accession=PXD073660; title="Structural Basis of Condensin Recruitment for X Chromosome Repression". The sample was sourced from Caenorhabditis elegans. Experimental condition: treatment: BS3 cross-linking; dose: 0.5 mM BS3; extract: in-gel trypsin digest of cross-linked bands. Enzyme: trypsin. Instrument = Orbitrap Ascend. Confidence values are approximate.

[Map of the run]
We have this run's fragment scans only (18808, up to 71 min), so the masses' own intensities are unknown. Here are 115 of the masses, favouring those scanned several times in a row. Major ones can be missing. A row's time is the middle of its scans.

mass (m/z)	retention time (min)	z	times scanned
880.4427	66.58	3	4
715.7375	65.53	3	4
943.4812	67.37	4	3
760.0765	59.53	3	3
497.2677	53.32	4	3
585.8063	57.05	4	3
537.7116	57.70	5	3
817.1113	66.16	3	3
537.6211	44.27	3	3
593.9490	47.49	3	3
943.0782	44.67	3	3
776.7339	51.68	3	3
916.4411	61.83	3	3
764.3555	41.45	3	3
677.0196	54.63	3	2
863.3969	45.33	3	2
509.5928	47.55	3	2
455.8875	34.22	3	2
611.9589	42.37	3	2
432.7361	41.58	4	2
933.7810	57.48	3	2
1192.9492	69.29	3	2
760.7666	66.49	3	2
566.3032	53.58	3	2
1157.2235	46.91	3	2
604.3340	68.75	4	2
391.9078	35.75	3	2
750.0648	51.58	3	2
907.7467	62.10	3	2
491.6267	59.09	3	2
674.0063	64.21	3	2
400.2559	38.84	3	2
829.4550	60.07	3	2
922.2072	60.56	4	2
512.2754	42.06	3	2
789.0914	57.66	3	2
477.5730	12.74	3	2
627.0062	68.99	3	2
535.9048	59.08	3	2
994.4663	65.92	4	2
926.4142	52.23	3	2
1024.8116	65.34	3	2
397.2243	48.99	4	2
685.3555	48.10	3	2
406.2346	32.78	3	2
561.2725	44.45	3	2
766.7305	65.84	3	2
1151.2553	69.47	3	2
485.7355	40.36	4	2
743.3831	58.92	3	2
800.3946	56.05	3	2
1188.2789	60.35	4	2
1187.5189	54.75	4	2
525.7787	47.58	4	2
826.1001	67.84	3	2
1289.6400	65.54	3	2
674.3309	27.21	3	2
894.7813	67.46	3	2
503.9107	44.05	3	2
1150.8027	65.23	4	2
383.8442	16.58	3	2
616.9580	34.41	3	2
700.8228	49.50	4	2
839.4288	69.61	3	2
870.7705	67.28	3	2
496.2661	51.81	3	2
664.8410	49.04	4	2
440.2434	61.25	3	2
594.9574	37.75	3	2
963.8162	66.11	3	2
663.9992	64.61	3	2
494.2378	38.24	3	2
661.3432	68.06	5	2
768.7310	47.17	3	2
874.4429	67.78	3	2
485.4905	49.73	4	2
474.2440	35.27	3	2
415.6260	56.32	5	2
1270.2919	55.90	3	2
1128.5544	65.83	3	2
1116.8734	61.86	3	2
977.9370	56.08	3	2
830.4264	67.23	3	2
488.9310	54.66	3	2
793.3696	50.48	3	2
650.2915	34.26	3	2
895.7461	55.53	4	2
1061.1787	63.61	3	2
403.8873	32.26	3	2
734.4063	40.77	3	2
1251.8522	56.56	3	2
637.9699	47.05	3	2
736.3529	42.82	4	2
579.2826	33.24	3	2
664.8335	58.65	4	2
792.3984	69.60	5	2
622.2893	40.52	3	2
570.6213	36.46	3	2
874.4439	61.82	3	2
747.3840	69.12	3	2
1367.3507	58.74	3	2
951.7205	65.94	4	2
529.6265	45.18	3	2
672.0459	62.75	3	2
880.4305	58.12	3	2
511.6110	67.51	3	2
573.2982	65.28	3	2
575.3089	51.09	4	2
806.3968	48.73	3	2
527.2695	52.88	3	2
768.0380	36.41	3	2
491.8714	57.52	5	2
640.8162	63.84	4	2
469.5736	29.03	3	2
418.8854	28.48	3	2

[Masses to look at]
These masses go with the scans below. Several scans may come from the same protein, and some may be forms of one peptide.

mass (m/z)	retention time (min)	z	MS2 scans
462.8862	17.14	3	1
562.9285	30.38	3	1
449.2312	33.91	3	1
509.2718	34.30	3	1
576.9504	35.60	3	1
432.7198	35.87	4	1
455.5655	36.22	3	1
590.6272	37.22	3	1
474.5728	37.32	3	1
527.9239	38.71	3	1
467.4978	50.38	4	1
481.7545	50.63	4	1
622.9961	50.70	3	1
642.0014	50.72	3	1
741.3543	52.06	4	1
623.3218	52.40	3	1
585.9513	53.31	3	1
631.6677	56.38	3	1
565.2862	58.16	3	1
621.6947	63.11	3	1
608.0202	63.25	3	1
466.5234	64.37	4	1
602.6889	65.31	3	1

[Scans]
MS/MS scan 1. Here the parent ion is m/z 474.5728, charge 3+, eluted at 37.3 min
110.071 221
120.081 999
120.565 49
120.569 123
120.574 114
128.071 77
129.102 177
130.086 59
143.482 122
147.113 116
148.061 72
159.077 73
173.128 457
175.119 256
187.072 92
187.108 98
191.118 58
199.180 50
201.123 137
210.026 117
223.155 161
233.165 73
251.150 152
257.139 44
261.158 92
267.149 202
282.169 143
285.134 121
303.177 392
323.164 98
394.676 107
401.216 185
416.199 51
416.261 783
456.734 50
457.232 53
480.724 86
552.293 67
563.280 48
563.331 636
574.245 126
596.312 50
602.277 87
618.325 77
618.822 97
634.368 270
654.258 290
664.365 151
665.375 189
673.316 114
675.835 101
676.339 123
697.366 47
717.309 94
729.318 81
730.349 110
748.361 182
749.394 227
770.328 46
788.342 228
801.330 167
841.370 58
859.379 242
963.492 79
First choice: ANSK[Carboxymethyl]DVDAFLQR
Conf.: likely
Peak annotations: 120.081 = imm. F, 159.077 = DA-CO internal, 175.119 = y1+, 187.072 = DA internal, 233.165 = FL-CO internal, 261.158 = FL internal, 282.169 = y4++, 303.177 = y2+, 394.676 = b7++, 416.261 = y3+, 563.331 = y4+, 574.245 = b5+, 634.368 = y5+, 673.316 = b6+, 675.835 = y11++, 676.339 = y11++ isotope, 749.394 = y6+, 770.328 = b7-H2O+, 788.342 = b7+, 841.370 = b8-H2O+, 859.379 = b8+, 963.492 = y8+

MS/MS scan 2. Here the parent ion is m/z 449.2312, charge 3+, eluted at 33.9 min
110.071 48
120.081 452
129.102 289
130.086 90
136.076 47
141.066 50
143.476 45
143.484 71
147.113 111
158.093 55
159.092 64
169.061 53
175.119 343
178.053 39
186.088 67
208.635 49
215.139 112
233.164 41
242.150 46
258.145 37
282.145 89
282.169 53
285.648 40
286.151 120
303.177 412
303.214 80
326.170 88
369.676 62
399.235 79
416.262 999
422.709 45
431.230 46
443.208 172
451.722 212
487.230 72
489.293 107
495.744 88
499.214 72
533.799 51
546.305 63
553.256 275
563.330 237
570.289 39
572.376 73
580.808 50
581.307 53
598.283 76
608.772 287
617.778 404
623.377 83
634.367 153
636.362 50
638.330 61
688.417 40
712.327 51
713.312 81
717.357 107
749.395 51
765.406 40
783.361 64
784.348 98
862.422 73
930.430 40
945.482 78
First choice: ANSKD[Dehydrated]VDAFLQR
Conf.: likely
Next best: ANSKDVD[Dehydrated]AFLQR (unlikely); ANS[Dehydrated]KDVDAFLQR (unlikely)
Same sequence; the site is what is uncertain.
Peak annotations, assuming the first: 120.081 = imm. F, 158.093 = a2+, 169.061 = b2-NH3+, 175.119 = y1+, 186.088 = b2+, 208.635 = y3++, 242.150 = LQ internal, 282.169 = y4++, 286.151 = y2-NH3+, 303.177 = y2+, 399.235 = y3-NH3+, 416.262 = y3+, 546.305 = y4-NH3+, 563.330 = y4+, 580.808 = y10++, 581.307 = y10++ isotope, 634.367 = y5+, 712.327 = b7+, 749.395 = y6+, 783.361 = b8+, 930.430 = b9+, 945.482 = y8+

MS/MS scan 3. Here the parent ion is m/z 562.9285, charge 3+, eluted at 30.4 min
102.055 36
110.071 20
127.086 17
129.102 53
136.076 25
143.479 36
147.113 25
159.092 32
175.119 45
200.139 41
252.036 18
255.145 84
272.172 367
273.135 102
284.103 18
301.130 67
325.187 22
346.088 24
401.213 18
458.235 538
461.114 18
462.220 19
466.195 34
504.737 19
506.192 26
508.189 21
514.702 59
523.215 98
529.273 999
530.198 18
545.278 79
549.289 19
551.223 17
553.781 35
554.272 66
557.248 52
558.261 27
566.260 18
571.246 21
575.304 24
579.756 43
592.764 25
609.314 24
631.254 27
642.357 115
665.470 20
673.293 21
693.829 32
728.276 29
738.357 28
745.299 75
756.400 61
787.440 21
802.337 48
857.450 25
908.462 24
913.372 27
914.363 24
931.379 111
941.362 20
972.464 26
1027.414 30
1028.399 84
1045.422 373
First choice: NWKEDEENIAGEPR
Conf.: confident
Peak annotations: 102.055 = imm. E, 159.092 = imm. W, 175.119 = y1+, 255.145 = y2-NH3+, 272.172 = y2+, 273.135 = a2+, 284.103 = b2-NH3+, 301.130 = b2+, 401.213 = y3+, 458.235 = y4+, 466.195 = b7++, 514.702 = b8-NH3++, 523.215 = b8++, 529.273 = y5+, 557.248 = p-NH3+++, 558.261 = b4+, 571.246 = b9-NH3++, 579.756 = b9++, 642.357 = y6+, 673.293 = b5+, 693.829 = y12++, 756.400 = y7+, 802.337 = b6+, 913.372 = b7-H2O+, 931.379 = b7+, 1027.414 = b8-H2O+, 1028.399 = b8-NH3+, 1045.422 = b8+

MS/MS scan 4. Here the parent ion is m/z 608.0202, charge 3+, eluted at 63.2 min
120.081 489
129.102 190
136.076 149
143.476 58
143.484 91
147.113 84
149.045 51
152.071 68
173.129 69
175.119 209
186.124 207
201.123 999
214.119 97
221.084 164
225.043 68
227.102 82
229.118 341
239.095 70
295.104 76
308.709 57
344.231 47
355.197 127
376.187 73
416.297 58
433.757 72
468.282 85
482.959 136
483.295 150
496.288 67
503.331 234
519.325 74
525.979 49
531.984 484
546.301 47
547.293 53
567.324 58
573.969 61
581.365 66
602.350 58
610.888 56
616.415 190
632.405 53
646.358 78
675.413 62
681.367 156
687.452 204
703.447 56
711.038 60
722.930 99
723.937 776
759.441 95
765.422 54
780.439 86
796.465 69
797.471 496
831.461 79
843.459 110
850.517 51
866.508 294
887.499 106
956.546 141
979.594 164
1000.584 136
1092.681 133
First choice: no peptide assigned

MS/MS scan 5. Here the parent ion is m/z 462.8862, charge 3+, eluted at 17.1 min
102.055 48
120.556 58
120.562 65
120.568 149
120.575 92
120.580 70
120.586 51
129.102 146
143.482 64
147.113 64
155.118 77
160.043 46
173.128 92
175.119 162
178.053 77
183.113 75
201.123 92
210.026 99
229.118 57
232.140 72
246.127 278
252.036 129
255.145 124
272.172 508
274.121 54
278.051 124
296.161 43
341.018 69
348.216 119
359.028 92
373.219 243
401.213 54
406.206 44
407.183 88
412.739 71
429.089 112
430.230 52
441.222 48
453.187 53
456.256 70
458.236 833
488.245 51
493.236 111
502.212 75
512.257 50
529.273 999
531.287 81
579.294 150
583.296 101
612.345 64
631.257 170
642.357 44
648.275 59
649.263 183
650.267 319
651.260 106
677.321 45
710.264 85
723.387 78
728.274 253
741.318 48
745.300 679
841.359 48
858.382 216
Relative to scan 3, this peptide measures about 300.13 Da lighter. Recurring here: scan 3's y1+, y2+, y3+, y4+, y5+ and y6+. Moved by the same mass: that scan's b6+ to 502.212 (b4+ here), b7+ to 631.257 (b5+ here), b8+ to 745.300 (b6+ here).
First choice: KEDEENIAGEPR
Conf.: confident
Peak annotations: 102.055 = imm. E, 175.119 = y1+, 255.145 = y2-NH3+, 272.172 = y2+, 401.213 = y3+, 458.236 = y4+, 502.212 = b4+, 529.273 = y5+, 631.257 = b5+, 642.357 = y6+, 728.274 = b6-NH3+, 745.300 = b6+, 841.359 = b7-NH3+, 858.382 = b7+

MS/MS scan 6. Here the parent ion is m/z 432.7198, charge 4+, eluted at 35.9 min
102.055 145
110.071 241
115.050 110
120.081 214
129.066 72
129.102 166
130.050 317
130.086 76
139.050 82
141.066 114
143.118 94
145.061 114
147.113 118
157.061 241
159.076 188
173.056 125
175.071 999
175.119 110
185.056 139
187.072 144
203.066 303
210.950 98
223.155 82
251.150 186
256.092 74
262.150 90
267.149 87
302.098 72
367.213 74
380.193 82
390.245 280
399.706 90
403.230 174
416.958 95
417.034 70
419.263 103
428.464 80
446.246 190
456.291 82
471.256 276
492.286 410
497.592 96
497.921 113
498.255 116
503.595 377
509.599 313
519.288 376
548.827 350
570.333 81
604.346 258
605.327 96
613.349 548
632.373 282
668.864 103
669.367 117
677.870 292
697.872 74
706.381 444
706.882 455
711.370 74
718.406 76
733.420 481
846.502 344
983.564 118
First choice: DSNGEEIHLTLESRK
Conf.: confident
Peak annotations: 102.055 = imm. E, 110.071 = imm. H, 129.102 = y1-H2O+, 130.086 = y1-NH3+, 147.113 = y1+, 159.076 = GE-CO internal, 175.071 = a2+, 185.056 = b2-H2O+, 187.072 = GE internal, 203.066 = b2+, 223.155 = IH-CO internal, 251.150 = IH internal, 367.213 = y6++, 380.193 = EIH internal, 390.245 = y3+, 428.464 = p-NH3++++, 471.256 = y12+++, 492.286 = y8++, 519.288 = y4+, 548.827 = y9++, 604.346 = y10-H2O++, 613.349 = y10++, 632.373 = y5+, 668.864 = y11-H2O++, 669.367 = y11-H2O++ isotope, 677.870 = y11++, 697.872 = y12-NH3++, 706.381 = y12++, 706.882 = y12++ isotope, 733.420 = y6+, 846.502 = y7+, 983.564 = y8+

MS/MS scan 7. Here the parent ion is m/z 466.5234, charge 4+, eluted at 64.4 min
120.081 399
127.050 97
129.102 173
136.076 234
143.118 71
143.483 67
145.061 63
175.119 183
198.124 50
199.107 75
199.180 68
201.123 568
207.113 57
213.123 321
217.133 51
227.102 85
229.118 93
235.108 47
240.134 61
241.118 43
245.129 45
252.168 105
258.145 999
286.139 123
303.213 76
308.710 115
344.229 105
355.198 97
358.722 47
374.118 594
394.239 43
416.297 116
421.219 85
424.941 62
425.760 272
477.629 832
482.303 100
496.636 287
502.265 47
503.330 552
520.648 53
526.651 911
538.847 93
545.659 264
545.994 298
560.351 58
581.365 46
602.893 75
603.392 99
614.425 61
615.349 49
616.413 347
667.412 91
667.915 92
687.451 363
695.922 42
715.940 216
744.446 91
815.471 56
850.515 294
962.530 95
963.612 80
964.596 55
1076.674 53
First choice: [Carbamidomethyl]-DIFPEKLIYALSIKR
Conf.: possible
Next best: D[Carbamidomethyl]IFPEKLIYALSIKR (unlikely)
Same sequence; the site is what is uncertain.
Peak annotations, assuming the first: 120.081 = imm. F, 136.076 = imm. Y, 145.061 = a1+, 175.119 = y1+, 199.107 = PE-CO internal, 201.123 = LS internal, 207.113 = YA-CO internal, 217.133 = FP-CO internal, 227.102 = PE internal, 235.108 = YA internal, 245.129 = FP internal, 252.168 = y4++, 258.145 = a2+, 286.139 = b2+, 303.213 = y2+, 308.710 = y5++, 344.229 = y6++, 355.198 = PEK internal, 416.297 = y3+, 425.760 = y7++, 477.629 = y12+++, 482.303 = y8++, 502.265 = FPEK internal, 503.330 = y4+, 526.651 = y13+++, 538.847 = y9++, 581.365 = PEKLI internal, 602.893 = y10++, 603.392 = y10++ isotope, 616.413 = y5+, 667.412 = y11++, 667.915 = y11++ isotope, 687.451 = y6+, 715.940 = y12++, 850.515 = y7+, 1076.674 = y9+

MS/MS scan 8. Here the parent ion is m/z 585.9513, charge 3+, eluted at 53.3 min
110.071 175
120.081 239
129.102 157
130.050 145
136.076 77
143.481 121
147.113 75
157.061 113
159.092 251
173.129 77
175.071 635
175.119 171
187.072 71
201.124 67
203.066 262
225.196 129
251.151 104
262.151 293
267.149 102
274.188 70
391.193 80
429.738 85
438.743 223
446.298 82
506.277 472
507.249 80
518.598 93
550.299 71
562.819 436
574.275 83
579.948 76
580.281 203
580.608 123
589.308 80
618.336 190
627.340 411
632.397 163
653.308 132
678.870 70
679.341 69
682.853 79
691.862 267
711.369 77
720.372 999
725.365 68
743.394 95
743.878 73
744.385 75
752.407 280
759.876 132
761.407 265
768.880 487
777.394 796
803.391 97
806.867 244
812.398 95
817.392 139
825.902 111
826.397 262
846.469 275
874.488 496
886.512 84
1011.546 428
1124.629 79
First choice: DSNGEEIHLTLES[Formyl]RK
Conf.: possible
Next best: DSNGEEIHLT[Formyl]LESRK (possible)
Same sequence; the site is what is uncertain.
Peak annotations, assuming the first: 110.071 = imm. H, 129.102 = y1-H2O+, 147.113 = y1+, 175.071 = a2+, 187.072 = GE internal, 203.066 = b2+, 506.277 = y8++, 518.598 = y13+++, 562.819 = y9++, 579.948 = p-H2O+++, 580.281 = p-NH3+++, 618.336 = y10-H2O++, 627.340 = y10++, 682.853 = y11-H2O++, 691.862 = y11++, 711.369 = y12-H2O++, 720.372 = y12++, 743.394 = y6-H2O+, 744.385 = y6-NH3+, 761.407 = y6+, 768.880 = y13-NH3++, 777.394 = y13++, 812.398 = y14-NH3++, 874.488 = y7+, 1011.546 = y8+, 1124.629 = y9+

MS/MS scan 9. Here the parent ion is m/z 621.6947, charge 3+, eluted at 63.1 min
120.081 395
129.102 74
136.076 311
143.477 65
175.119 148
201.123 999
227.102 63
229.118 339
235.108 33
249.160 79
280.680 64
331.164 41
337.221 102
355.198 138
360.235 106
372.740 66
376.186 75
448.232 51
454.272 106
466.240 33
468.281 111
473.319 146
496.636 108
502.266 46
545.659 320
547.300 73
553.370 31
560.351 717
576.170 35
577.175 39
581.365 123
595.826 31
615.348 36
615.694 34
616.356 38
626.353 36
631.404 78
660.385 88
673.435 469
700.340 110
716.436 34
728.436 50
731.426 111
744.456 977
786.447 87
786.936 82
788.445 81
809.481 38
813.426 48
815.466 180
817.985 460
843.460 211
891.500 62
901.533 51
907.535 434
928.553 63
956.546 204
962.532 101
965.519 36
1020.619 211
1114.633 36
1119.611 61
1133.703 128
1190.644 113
First choice: DIFPEKLIYALSIK[Carbamidomethyl]R
Conf.: probable
Peak annotations: 120.081 = imm. F, 136.076 = imm. Y, 175.119 = y1+, 201.123 = a2+, 227.102 = PE internal, 229.118 = b2+, 235.108 = YA internal, 280.680 = y4++, 337.221 = y5++, 355.198 = PEK internal, 360.235 = y2+, 372.740 = y6++, 376.186 = b3+, 454.272 = y7++, 468.281 = PEKL internal, 473.319 = y3+, 496.636 = y12+++, 502.266 = FPEK internal, 545.659 = y13+++, 560.351 = y4+, 581.365 = PEKLI internal, 595.826 = b10++, 615.694 = p-H2O+++, 631.404 = y10++, 673.435 = y5+, 744.456 = y12++, 815.466 = a7+, 817.985 = y13++, 843.460 = b7+, 907.535 = y7+, 928.553 = a8+, 956.546 = b8+, 1020.619 = y8+, 1119.611 = b9+, 1133.703 = y9+, 1190.644 = b10+

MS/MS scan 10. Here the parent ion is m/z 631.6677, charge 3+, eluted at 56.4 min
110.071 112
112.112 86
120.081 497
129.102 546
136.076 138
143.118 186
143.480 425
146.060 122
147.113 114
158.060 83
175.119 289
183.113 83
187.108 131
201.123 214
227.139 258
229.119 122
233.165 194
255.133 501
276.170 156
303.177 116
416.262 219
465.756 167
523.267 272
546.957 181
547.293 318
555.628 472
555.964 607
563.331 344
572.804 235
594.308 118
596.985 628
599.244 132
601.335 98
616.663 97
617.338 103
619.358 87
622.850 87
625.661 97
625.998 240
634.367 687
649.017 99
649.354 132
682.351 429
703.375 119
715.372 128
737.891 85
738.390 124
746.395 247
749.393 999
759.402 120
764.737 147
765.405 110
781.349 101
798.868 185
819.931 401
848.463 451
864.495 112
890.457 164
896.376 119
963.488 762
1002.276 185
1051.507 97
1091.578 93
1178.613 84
First choice: [Delta:H(2)C(2)]-IDFKANSKDVDAFLQR
Conf.: possible
Peak annotations: 112.112 = a1+, 120.081 = imm. F, 175.119 = y1+, 227.139 = a2+, 255.133 = b2+, 276.170 = FK internal, 303.177 = y2+, 416.262 = y3+, 465.756 = b8++, 523.267 = b9++, 546.957 = y14+++, 547.293 = y14+++ isotope, 563.331 = y4+, 572.804 = b10++, 601.335 = b5+, 617.338 = y5-NH3+, 625.661 = p-H2O+++, 625.998 = p-NH3+++, 634.367 = y5+, 682.351 = y12++, 715.372 = b6+, 737.891 = y13-NH3++, 738.390 = y13-NH3++ isotope, 746.395 = y13++, 749.393 = y6+, 819.931 = y14++, 848.463 = y7+, 963.488 = y8+, 1091.578 = y9+, 1178.613 = y10+

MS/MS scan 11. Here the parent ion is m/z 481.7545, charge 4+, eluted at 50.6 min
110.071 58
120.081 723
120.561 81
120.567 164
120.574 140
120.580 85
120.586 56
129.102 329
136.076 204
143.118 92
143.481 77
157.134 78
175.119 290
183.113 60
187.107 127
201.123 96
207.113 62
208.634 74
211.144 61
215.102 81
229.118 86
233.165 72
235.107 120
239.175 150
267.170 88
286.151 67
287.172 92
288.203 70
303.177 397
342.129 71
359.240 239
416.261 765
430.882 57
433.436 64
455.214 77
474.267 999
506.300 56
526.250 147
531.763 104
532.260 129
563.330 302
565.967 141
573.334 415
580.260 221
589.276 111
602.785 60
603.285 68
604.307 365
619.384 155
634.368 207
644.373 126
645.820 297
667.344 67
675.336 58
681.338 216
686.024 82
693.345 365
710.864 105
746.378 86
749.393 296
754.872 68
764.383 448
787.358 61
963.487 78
First choice: IDFKANSK[Carbamidomethyl]DVDAFLQR
Conf.: possible
Next best: IDFK[Carbamidomethyl]ANSKDVDAFLQR (unlikely)
Same sequence; the site is what is uncertain.
Peak annotations, assuming the first: 120.081 = imm. F, 175.119 = y1+, 187.107 = DV-CO internal, 201.123 = a2+, 208.634 = y3++, 215.102 = DV internal, 229.118 = b2+, 286.151 = y2-NH3+, 303.177 = y2+, 416.261 = y3+, 430.882 = b11+++, 563.330 = y4+, 565.967 = y14+++, 604.307 = y15+++, 634.368 = y5+, 645.820 = b11++, 681.338 = b12++, 710.864 = y12++, 749.393 = y6+, 754.872 = b13++, 963.487 = y8+

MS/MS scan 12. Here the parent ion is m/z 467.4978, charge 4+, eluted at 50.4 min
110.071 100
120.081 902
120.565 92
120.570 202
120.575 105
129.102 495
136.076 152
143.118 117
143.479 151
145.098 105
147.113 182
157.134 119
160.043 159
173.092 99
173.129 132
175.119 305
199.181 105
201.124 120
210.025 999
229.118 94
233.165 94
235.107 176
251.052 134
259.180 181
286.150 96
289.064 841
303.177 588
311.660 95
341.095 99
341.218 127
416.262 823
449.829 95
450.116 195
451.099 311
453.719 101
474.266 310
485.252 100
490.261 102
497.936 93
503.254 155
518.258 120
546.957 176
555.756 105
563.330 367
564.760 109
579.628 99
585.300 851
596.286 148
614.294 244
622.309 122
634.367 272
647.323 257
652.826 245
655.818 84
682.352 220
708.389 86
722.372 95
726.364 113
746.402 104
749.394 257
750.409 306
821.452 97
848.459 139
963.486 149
First choice: IDFKANSKDVDAFLQR
Conf.: confident
Peak annotations: 120.081 = imm. F, 175.119 = y1+, 201.124 = a2+, 229.118 = b2+, 286.150 = y2-NH3+, 303.177 = y2+, 416.262 = y3+, 497.936 = y13+++, 546.957 = y14+++, 563.330 = y4+, 585.300 = y15+++, 634.367 = y5+, 652.826 = b12++, 682.352 = y12++, 726.364 = b13++, 746.402 = y13++, 749.394 = y6+, 848.459 = y7+, 963.486 = y8+

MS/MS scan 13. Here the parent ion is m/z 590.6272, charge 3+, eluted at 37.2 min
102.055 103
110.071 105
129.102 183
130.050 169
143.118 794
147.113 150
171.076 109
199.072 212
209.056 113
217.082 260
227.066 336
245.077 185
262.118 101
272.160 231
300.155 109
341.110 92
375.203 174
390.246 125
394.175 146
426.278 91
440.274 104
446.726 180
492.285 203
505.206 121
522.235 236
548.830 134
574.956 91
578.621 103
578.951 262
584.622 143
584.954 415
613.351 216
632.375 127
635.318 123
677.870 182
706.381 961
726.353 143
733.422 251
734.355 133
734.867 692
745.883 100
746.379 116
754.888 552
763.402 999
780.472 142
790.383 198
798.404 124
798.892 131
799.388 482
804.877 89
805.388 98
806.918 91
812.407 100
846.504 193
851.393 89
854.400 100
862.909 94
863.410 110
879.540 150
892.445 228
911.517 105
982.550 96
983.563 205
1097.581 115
Compared with scan 6, the neutral mass is about 42.01 Da heavier. The peaks in common include that scan's y6+, y7+, y8+, y8++, y9++, y10++, y11++ and y12++. Shifted by that mass: scan 6's b2+ to 245.077.
First choice: [Acetyl]-DSNGEEIHLTLESRK
Conf.: probable
Peak annotations: 102.055 = imm. E, 110.071 = imm. H, 129.102 = y1-H2O+, 130.050 = a1+, 147.113 = y1+, 217.082 = a2+, 227.066 = b2-H2O+, 245.077 = b2+, 341.110 = b3-H2O+, 390.246 = y3+, 492.285 = y8++, 548.830 = y9++, 584.622 = p-H2O+++, 584.954 = p-NH3+++, 613.351 = y10++, 632.375 = y5+, 677.870 = y11++, 706.381 = y12++, 733.422 = y6+, 754.888 = y13-NH3++, 763.402 = y13++, 798.404 = y14-NH3++, 806.918 = y14++, 846.504 = y7+, 983.563 = y8+

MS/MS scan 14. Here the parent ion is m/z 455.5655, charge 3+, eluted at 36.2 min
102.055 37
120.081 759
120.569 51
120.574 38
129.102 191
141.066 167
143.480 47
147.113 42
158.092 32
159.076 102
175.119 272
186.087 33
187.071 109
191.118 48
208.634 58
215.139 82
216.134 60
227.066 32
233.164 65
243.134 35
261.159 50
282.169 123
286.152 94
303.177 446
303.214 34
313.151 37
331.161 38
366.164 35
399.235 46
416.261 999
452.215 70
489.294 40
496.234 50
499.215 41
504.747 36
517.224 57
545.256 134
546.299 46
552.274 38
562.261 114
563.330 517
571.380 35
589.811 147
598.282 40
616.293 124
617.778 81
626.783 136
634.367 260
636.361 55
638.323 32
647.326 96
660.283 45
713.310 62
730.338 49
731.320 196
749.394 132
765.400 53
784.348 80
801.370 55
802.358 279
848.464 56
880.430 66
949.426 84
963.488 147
Against scan 12, this peptide measures about 502.29 Da lighter. Recurring here: that scan's y1+, y2+, y3+, y4+, y5+, y6+, y7+ and y8+.
First choice: AN[Deamidated]SKDVDAFLQR
Conf.: confident
Peak annotations: 120.081 = imm. F, 158.092 = y1-NH3+, 159.076 = a2+, 175.119 = y1+, 187.071 = b2+, 208.634 = y3++, 216.134 = SK internal, 233.164 = FL-CO internal, 261.159 = FL internal, 282.169 = y4++, 286.152 = y2-NH3+, 303.177 = y2+, 313.151 = N[Deamidated]SK-H2O internal, 331.161 = N[Deamidated]SK internal, 366.164 = b7++, 399.235 = y3-NH3+, 416.261 = y3+, 499.215 = b5-H2O+, 517.224 = b5+, 546.299 = y9++, 563.330 = y4+, 589.811 = y10++, 598.282 = b6-H2O+, 616.293 = b6+, 634.367 = y5+, 638.323 = y11-H2O++, 647.326 = y11++, 713.310 = b7-H2O+, 731.320 = b7+, 749.394 = y6+, 784.348 = b8-H2O+, 802.358 = b8+, 848.464 = y7+, 949.426 = b9+, 963.488 = y8+

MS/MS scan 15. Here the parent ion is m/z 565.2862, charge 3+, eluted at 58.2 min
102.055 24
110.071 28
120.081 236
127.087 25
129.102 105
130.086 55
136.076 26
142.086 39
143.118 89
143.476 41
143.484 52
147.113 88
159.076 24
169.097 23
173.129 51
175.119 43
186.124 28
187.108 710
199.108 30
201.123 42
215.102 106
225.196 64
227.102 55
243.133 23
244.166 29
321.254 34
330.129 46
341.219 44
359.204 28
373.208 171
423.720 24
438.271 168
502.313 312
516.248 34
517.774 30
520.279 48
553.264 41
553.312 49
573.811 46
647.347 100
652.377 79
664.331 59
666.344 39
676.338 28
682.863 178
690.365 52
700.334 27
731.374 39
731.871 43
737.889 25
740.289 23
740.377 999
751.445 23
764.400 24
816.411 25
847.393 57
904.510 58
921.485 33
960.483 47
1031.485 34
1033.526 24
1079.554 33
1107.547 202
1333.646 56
First choice: DVDAFLQ[Deamidated]RDIFPEK
Conf.: probable
Peak annotations: 102.055 = imm. E, 120.081 = imm. F, 129.102 = y1-H2O+, 130.086 = y1-NH3+, 147.113 = y1+, 187.108 = y3++, 199.108 = PE-CO internal, 215.102 = b2+, 227.102 = PE internal, 243.133 = LQ[Deamidated] internal, 330.129 = b3+, 373.208 = y3+, 520.279 = y4+, 573.811 = y9++, 647.347 = y10++, 682.863 = y11++, 731.871 = y12-NH3++, 740.377 = y12++, 1033.526 = y8+

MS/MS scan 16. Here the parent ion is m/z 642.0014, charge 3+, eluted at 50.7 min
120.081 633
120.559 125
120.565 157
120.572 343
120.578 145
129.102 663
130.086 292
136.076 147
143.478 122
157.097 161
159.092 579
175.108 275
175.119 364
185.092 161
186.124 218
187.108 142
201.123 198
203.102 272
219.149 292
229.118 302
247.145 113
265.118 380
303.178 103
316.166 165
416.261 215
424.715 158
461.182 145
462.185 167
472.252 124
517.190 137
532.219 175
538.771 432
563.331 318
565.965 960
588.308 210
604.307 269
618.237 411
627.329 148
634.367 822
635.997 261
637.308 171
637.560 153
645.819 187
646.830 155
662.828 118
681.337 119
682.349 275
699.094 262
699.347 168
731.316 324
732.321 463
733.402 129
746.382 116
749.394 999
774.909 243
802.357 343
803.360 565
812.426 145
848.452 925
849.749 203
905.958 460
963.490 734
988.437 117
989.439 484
Compared with scan 12, this peptide measures about 57.02 Da heavier. Recurring here: scan 12's y1+, y2+, y3+, y4+, y5+, y6+, y8+ and y12++. Shifted by that mass, divided by the ion's charge: that scan's b12++ to 681.337, y13++ to 774.909, y14+++ to 565.965, y15+++ to 604.307.
First choice: IDFK[Carbamidomethyl]ANSKDVDAFLQR
Conf.: probable
Peak annotations: 120.081 = imm. F, 175.119 = y1+, 201.123 = a2+, 229.118 = b2+, 303.178 = y2+, 416.261 = y3+, 472.252 = b8-H2O++, 538.771 = b9++, 563.331 = y4+, 565.965 = y14+++, 588.308 = b10++, 604.307 = y15+++, 634.367 = y5+, 635.997 = p-H2O+++, 637.308 = b11-NH3++, 645.819 = b11++, 646.830 = y11++, 681.337 = b12++, 682.349 = y12++, 746.382 = b6+, 749.394 = y6+, 774.909 = y13++, 905.958 = y15++, 963.490 = y8+

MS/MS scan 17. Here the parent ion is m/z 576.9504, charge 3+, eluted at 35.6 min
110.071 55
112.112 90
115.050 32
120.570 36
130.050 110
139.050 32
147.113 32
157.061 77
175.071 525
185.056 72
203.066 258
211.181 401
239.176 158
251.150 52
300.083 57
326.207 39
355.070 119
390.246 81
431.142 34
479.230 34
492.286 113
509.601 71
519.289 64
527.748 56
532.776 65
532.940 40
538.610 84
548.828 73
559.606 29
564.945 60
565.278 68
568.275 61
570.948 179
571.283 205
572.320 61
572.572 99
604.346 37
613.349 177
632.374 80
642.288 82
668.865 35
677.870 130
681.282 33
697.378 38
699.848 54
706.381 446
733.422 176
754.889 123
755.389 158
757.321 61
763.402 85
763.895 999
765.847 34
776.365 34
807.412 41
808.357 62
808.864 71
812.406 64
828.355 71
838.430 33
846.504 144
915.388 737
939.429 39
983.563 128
Relative to scan 6, this peptide measures about 0.98 Da heavier. Recurring here: that scan's y6+, y7+, y8+, y8++, y9++, y10++, y11++ and y12++.
First choice: DSN[Deamidated]GEEIHLTLESRK
Conf.: confident
Peak annotations: 110.071 = imm. H, 147.113 = y1+, 175.071 = a2+, 185.056 = b2-H2O+, 203.066 = b2+, 251.150 = IH internal, 300.083 = b3-H2O+, 390.246 = y3+, 431.142 = N[Deamidated]GEE internal, 492.286 = y8++, 509.601 = y13+++, 519.289 = y4+, 538.610 = y14+++, 548.828 = y9++, 570.948 = p-H2O+++, 571.283 = p-H2O+++ isotope, 604.346 = y10-H2O++, 613.349 = y10++, 632.374 = y5+, 668.865 = y11-H2O++, 677.870 = y11++, 697.378 = y12-H2O++, 706.381 = y12++, 733.422 = y6+, 754.889 = y13-H2O++, 755.389 = y13-NH3++, 763.895 = y13++, 807.412 = y14++, 846.504 = y7+, 983.563 = y8+

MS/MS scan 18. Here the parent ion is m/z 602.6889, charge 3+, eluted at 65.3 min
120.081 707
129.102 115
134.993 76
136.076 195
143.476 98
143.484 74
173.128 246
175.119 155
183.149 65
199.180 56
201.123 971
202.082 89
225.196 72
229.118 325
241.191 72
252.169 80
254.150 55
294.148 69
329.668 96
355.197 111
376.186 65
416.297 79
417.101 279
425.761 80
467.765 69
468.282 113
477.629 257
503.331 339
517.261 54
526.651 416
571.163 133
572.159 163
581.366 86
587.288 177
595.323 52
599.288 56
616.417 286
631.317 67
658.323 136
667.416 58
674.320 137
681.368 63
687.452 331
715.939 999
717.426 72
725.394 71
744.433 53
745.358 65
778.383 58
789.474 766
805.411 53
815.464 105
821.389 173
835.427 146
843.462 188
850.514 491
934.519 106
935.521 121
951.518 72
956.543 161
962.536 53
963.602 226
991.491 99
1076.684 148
Against scan 9, the neutral mass is about 57.02 Da lighter. The peaks in common include scan 9's b2+, b3+, b7+, b8+ and y1+. Moved by the same mass, divided by the ion's charge: scan 9's y3+ to 416.297, y4+ to 503.331, y4++ to 252.169, y5+ to 616.417, y7+ to 850.514.
First choice: DIFPEKLIYALSIKR
Conf.: confident
Peak annotations: 120.081 = imm. F, 136.076 = imm. Y, 175.119 = y1+, 201.123 = a2+, 229.118 = b2+, 252.169 = y4++, 355.197 = PEK internal, 376.186 = b3+, 416.297 = y3+, 425.761 = y7++, 468.282 = PEKL internal, 477.629 = y12+++, 503.331 = y4+, 526.651 = y13+++, 581.366 = PEKLI internal, 616.417 = y5+, 667.416 = y11++, 687.452 = y6+, 715.939 = y12++, 744.433 = PEKLIY internal, 789.474 = y13++, 815.464 = a7+, 843.462 = b7+, 850.514 = y7+, 956.543 = b8+, 963.602 = y8+, 1076.684 = y9+

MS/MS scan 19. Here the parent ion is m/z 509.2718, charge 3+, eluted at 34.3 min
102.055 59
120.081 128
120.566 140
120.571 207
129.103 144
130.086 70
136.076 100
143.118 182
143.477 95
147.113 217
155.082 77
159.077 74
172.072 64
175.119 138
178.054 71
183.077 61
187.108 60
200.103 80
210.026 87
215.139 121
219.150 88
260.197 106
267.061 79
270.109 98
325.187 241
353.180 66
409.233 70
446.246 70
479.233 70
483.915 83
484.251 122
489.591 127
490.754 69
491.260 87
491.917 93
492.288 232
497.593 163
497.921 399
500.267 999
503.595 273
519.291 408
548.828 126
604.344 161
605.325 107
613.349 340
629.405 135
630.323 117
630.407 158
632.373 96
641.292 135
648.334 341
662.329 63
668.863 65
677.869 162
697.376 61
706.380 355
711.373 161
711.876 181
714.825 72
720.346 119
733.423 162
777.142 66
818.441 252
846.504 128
Compared with scan 6, this peptide measures about 202.06 Da lighter. Shared peaks include that scan's y5+, y6+, y7+, y8++, y9++, y10++, y11++ and y12++.
First choice: NGEEIHLTLESRK
Conf.: confident
Peak annotations: 102.055 = imm. E, 129.103 = y1-H2O+, 130.086 = y1-NH3+, 147.113 = y1+, 172.072 = b2+, 409.233 = y10+++, 492.288 = y8++, 503.595 = p-NH3+++, 519.291 = y4+, 548.828 = y9++, 604.344 = y10-H2O++, 613.349 = y10++, 632.373 = y5+, 668.863 = y11-H2O++, 677.869 = y11++, 697.376 = y12-H2O++, 706.380 = y12++, 733.423 = y6+, 846.504 = y7+

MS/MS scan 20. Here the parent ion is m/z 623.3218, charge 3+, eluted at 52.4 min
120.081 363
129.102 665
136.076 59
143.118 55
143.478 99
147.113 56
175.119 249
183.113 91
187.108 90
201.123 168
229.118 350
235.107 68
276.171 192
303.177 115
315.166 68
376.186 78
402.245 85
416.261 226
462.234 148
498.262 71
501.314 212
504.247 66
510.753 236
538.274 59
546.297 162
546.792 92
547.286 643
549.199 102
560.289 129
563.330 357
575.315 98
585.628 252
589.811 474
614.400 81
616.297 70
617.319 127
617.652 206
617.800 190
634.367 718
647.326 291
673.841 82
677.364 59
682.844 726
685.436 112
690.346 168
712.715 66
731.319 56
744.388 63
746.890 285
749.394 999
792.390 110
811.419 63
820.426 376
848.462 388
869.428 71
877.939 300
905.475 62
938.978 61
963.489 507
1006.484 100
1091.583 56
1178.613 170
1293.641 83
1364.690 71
Relative to scan 12, this peptide measures about 0.98 Da heavier. The peaks in common include that scan's y1+, y2+, y3+, y4+, y5+, y6+, y7+ and y8+. Shifted by that mass, divided by the ion's charge: scan 12's y12++ to 682.844, y13++ to 746.890, y13+++ to 498.262, y14+++ to 547.286, y15+++ to 585.628.
First choice: IDFKAN[Deamidated]SKDVDAFLQR
Conf.: confident
Peak annotations: 120.081 = imm. F, 175.119 = y1+, 201.123 = a2+, 229.118 = b2+, 276.171 = FK internal, 303.177 = y2+, 315.166 = KAN[Deamidated] internal, 376.186 = b3+, 416.261 = y3+, 462.234 = DFKA internal, 498.262 = y13+++, 510.753 = b9++, 546.297 = y9++, 547.286 = y14+++, 560.289 = b10++, 563.330 = y4+, 575.315 = b5+, 585.628 = y15+++, 589.811 = y10++, 617.319 = p-H2O+++, 617.652 = p-NH3+++, 617.800 = b11++, 634.367 = y5+, 647.326 = y11++, 673.841 = y12-H2O++, 682.844 = y12++, 690.346 = b6+, 746.890 = y13++, 749.394 = y6+, 811.419 = y14-H2O++, 820.426 = y14++, 848.462 = y7+, 869.428 = y15-NH3++, 877.939 = y15++, 905.475 = b8+, 963.489 = y8+, 1091.583 = y9+, 1178.613 = y10+, 1293.641 = y11+, 1364.690 = y12+

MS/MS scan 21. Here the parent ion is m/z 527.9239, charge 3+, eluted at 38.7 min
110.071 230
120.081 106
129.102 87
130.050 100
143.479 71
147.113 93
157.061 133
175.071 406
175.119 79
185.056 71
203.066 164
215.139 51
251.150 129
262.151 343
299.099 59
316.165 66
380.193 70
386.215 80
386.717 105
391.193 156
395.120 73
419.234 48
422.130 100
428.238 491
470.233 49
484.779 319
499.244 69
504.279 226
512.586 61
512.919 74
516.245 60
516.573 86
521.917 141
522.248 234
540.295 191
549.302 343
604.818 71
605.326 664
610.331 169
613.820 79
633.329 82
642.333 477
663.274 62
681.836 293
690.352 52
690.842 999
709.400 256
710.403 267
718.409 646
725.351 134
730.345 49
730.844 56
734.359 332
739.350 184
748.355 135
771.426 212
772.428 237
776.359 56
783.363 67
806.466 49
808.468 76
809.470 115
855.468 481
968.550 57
First choice: DSNGEE[Dehydrated]IHLTLESR
Conf.: possible
Next best: DSNGE[Dehydrated]EIHLTLESR (possible)
Same sequence; the site is what is uncertain.
Peak annotations, assuming the first: 110.071 = imm. H, 175.071 = a2+, 175.119 = y1+, 185.056 = b2-H2O+, 203.066 = b2+, 215.139 = LT internal, 251.150 = IH internal, 262.151 = y2+, 299.099 = b3-H2O+, 391.193 = y3+, 419.234 = y7-H2O++, 428.238 = y7++, 484.779 = y8++, 504.279 = y4+, 521.917 = p-H2O+++, 522.248 = p-NH3+++, 540.295 = y9++, 604.818 = y10++, 605.326 = y5+, 633.329 = y11++, 681.836 = y12-NH3++, 690.352 = y12++, 718.409 = y6+, 725.351 = y13-NH3++, 855.468 = y7+, 968.550 = y8+

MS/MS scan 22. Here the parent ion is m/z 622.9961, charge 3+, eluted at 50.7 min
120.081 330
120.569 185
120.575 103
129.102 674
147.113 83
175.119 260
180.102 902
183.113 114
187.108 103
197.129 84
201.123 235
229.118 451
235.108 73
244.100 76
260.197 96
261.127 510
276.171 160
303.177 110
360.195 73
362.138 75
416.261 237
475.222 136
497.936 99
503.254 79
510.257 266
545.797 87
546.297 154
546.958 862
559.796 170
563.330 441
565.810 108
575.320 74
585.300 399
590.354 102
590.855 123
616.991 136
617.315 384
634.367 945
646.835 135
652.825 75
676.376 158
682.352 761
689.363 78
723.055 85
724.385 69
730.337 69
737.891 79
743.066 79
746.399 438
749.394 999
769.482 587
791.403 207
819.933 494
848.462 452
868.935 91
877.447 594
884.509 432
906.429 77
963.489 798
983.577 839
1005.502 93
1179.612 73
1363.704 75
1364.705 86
The same neutral mass as scan 12, in a different charge state and at about the same time. Recurring here: that scan's y6+, y7+, y8+, y12++, y13++, y13+++, y14+++ and y15+++.
First choice: IDFKANSKDVDAFLQR
Conf.: confident
Peak annotations: 120.081 = imm. F, 175.119 = y1+, 201.123 = a2+, 229.118 = b2+, 276.171 = FK internal, 303.177 = y2+, 416.261 = y3+, 497.936 = y13+++, 510.257 = b9++, 546.297 = y9++, 546.958 = y14+++, 559.796 = b10++, 563.330 = y4+, 575.320 = b5+, 585.300 = y15+++, 616.991 = p-H2O+++, 617.315 = b11++, 634.367 = y5+, 646.835 = y11++, 652.825 = b12++, 682.352 = y12++, 689.363 = b6+, 737.891 = y13-NH3++, 746.399 = y13++, 749.394 = y6+, 819.933 = y14++, 848.462 = y7+, 868.935 = y15-NH3++, 877.447 = y15++, 963.489 = y8+, 1363.704 = y12+, 1364.705 = y12+ isotope

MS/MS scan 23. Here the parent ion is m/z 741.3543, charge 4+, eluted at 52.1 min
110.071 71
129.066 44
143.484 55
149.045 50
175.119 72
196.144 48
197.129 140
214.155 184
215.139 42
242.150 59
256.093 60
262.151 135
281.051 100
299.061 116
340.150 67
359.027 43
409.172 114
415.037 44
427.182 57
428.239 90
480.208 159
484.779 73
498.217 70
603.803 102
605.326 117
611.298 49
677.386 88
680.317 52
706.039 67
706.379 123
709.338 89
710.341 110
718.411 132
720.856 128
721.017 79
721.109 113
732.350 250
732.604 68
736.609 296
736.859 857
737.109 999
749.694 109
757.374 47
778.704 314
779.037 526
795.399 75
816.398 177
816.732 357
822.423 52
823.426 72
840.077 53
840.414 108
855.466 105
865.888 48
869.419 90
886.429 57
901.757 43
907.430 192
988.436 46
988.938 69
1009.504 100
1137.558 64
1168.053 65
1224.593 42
First choice: QIDSALSSGTVM[Oxidation]RDSN[Deamidated]GEEIHLTLESR
Conf.: possible
Peak annotations: 110.071 = imm. H, 175.119 = y1+, 197.129 = LT-H2O internal, 214.155 = a2+, 215.139 = LT internal, 242.150 = b2+, 262.151 = y2+, 340.150 = b3-NH3+, 427.182 = b4-NH3+, 428.239 = y7++, 484.779 = y8++, 498.217 = b5-NH3+, 605.326 = y5+, 611.298 = b6-NH3+, 718.411 = y6+, 721.017 = y19+++, 736.859 = p-H2O++++, 737.109 = p-NH3++++, 779.037 = y21+++, 816.732 = y22+++, 840.414 = y23+++, 855.466 = y7+, 869.419 = y24+++, 988.938 = b19-H2O++, 1168.053 = y21++, 1224.593 = y22++

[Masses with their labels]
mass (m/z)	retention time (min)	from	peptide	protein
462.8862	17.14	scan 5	KEDEENIAGEPR	dpy-26
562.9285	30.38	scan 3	NWKEDEENIAGEPR	dpy-26
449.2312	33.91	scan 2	ANSKD[Dehydrated]VDAFLQR (site uncertain)	dpy-26
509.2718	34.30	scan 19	NGEEIHLTLESRK	dpy-26
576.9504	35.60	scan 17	DSN[Deamidated]GEEIHLTLESRK	dpy-26
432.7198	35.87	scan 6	DSNGEEIHLTLESRK	dpy-26
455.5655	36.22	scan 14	AN[Deamidated]SKDVDAFLQR	dpy-26
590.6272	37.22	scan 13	[Acetyl]-DSNGEEIHLTLESRK	dpy-26
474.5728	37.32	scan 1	ANSK[Carboxymethyl]DVDAFLQR (uncertain)	dpy-26, if the peptide is right
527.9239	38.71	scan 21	DSNGEE[Dehydrated]IHLTLESR (site uncertain)	dpy-26
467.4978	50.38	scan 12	IDFKANSKDVDAFLQR	dpy-26
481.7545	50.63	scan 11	IDFKANSK[Carbamidomethyl]DVDAFLQR (uncertain)	dpy-26, if the peptide is right
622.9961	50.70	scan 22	IDFKANSKDVDAFLQR	dpy-26
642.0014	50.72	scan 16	IDFK[Carbamidomethyl]ANSKDVDAFLQR	dpy-26
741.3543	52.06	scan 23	QIDSALSSGTVM[Oxidation]RDSN[Deamidated]GEEIHLTLESR (only a guess)	dpy-26, if the peptide is right
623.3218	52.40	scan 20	IDFKAN[Deamidated]SKDVDAFLQR	dpy-26
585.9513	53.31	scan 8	DSNGEEIHLTLES[Formyl]RK (site uncertain)	dpy-26
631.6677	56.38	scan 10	[Delta:H(2)C(2)]-IDFKANSKDVDAFLQR (uncertain)	dpy-26, if the peptide is right
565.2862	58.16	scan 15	DVDAFLQ[Deamidated]RDIFPEK	dpy-26
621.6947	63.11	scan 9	DIFPEKLIYALSIK[Carbamidomethyl]R	dpy-26
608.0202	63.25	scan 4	no label	-
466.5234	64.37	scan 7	[Carbamidomethyl]-DIFPEKLIYALSIKR (only a guess)	dpy-26, if the peptide is right
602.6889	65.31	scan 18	DIFPEKLIYALSIKR	dpy-26

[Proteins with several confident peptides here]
- Scans 2, 3, 5, 6, 8, 9, 12, 13, 14, 15, 16, 17, 18, 19, 20, 21 and 22: 9 peptides of Condensin complex subunit dpy-26 (dpy-26, G5EGE9). These scans cover residues 134-148 and 185-229 of its 1263 residues. Scans 1, 7, 10, 11 and 23 may belong here too.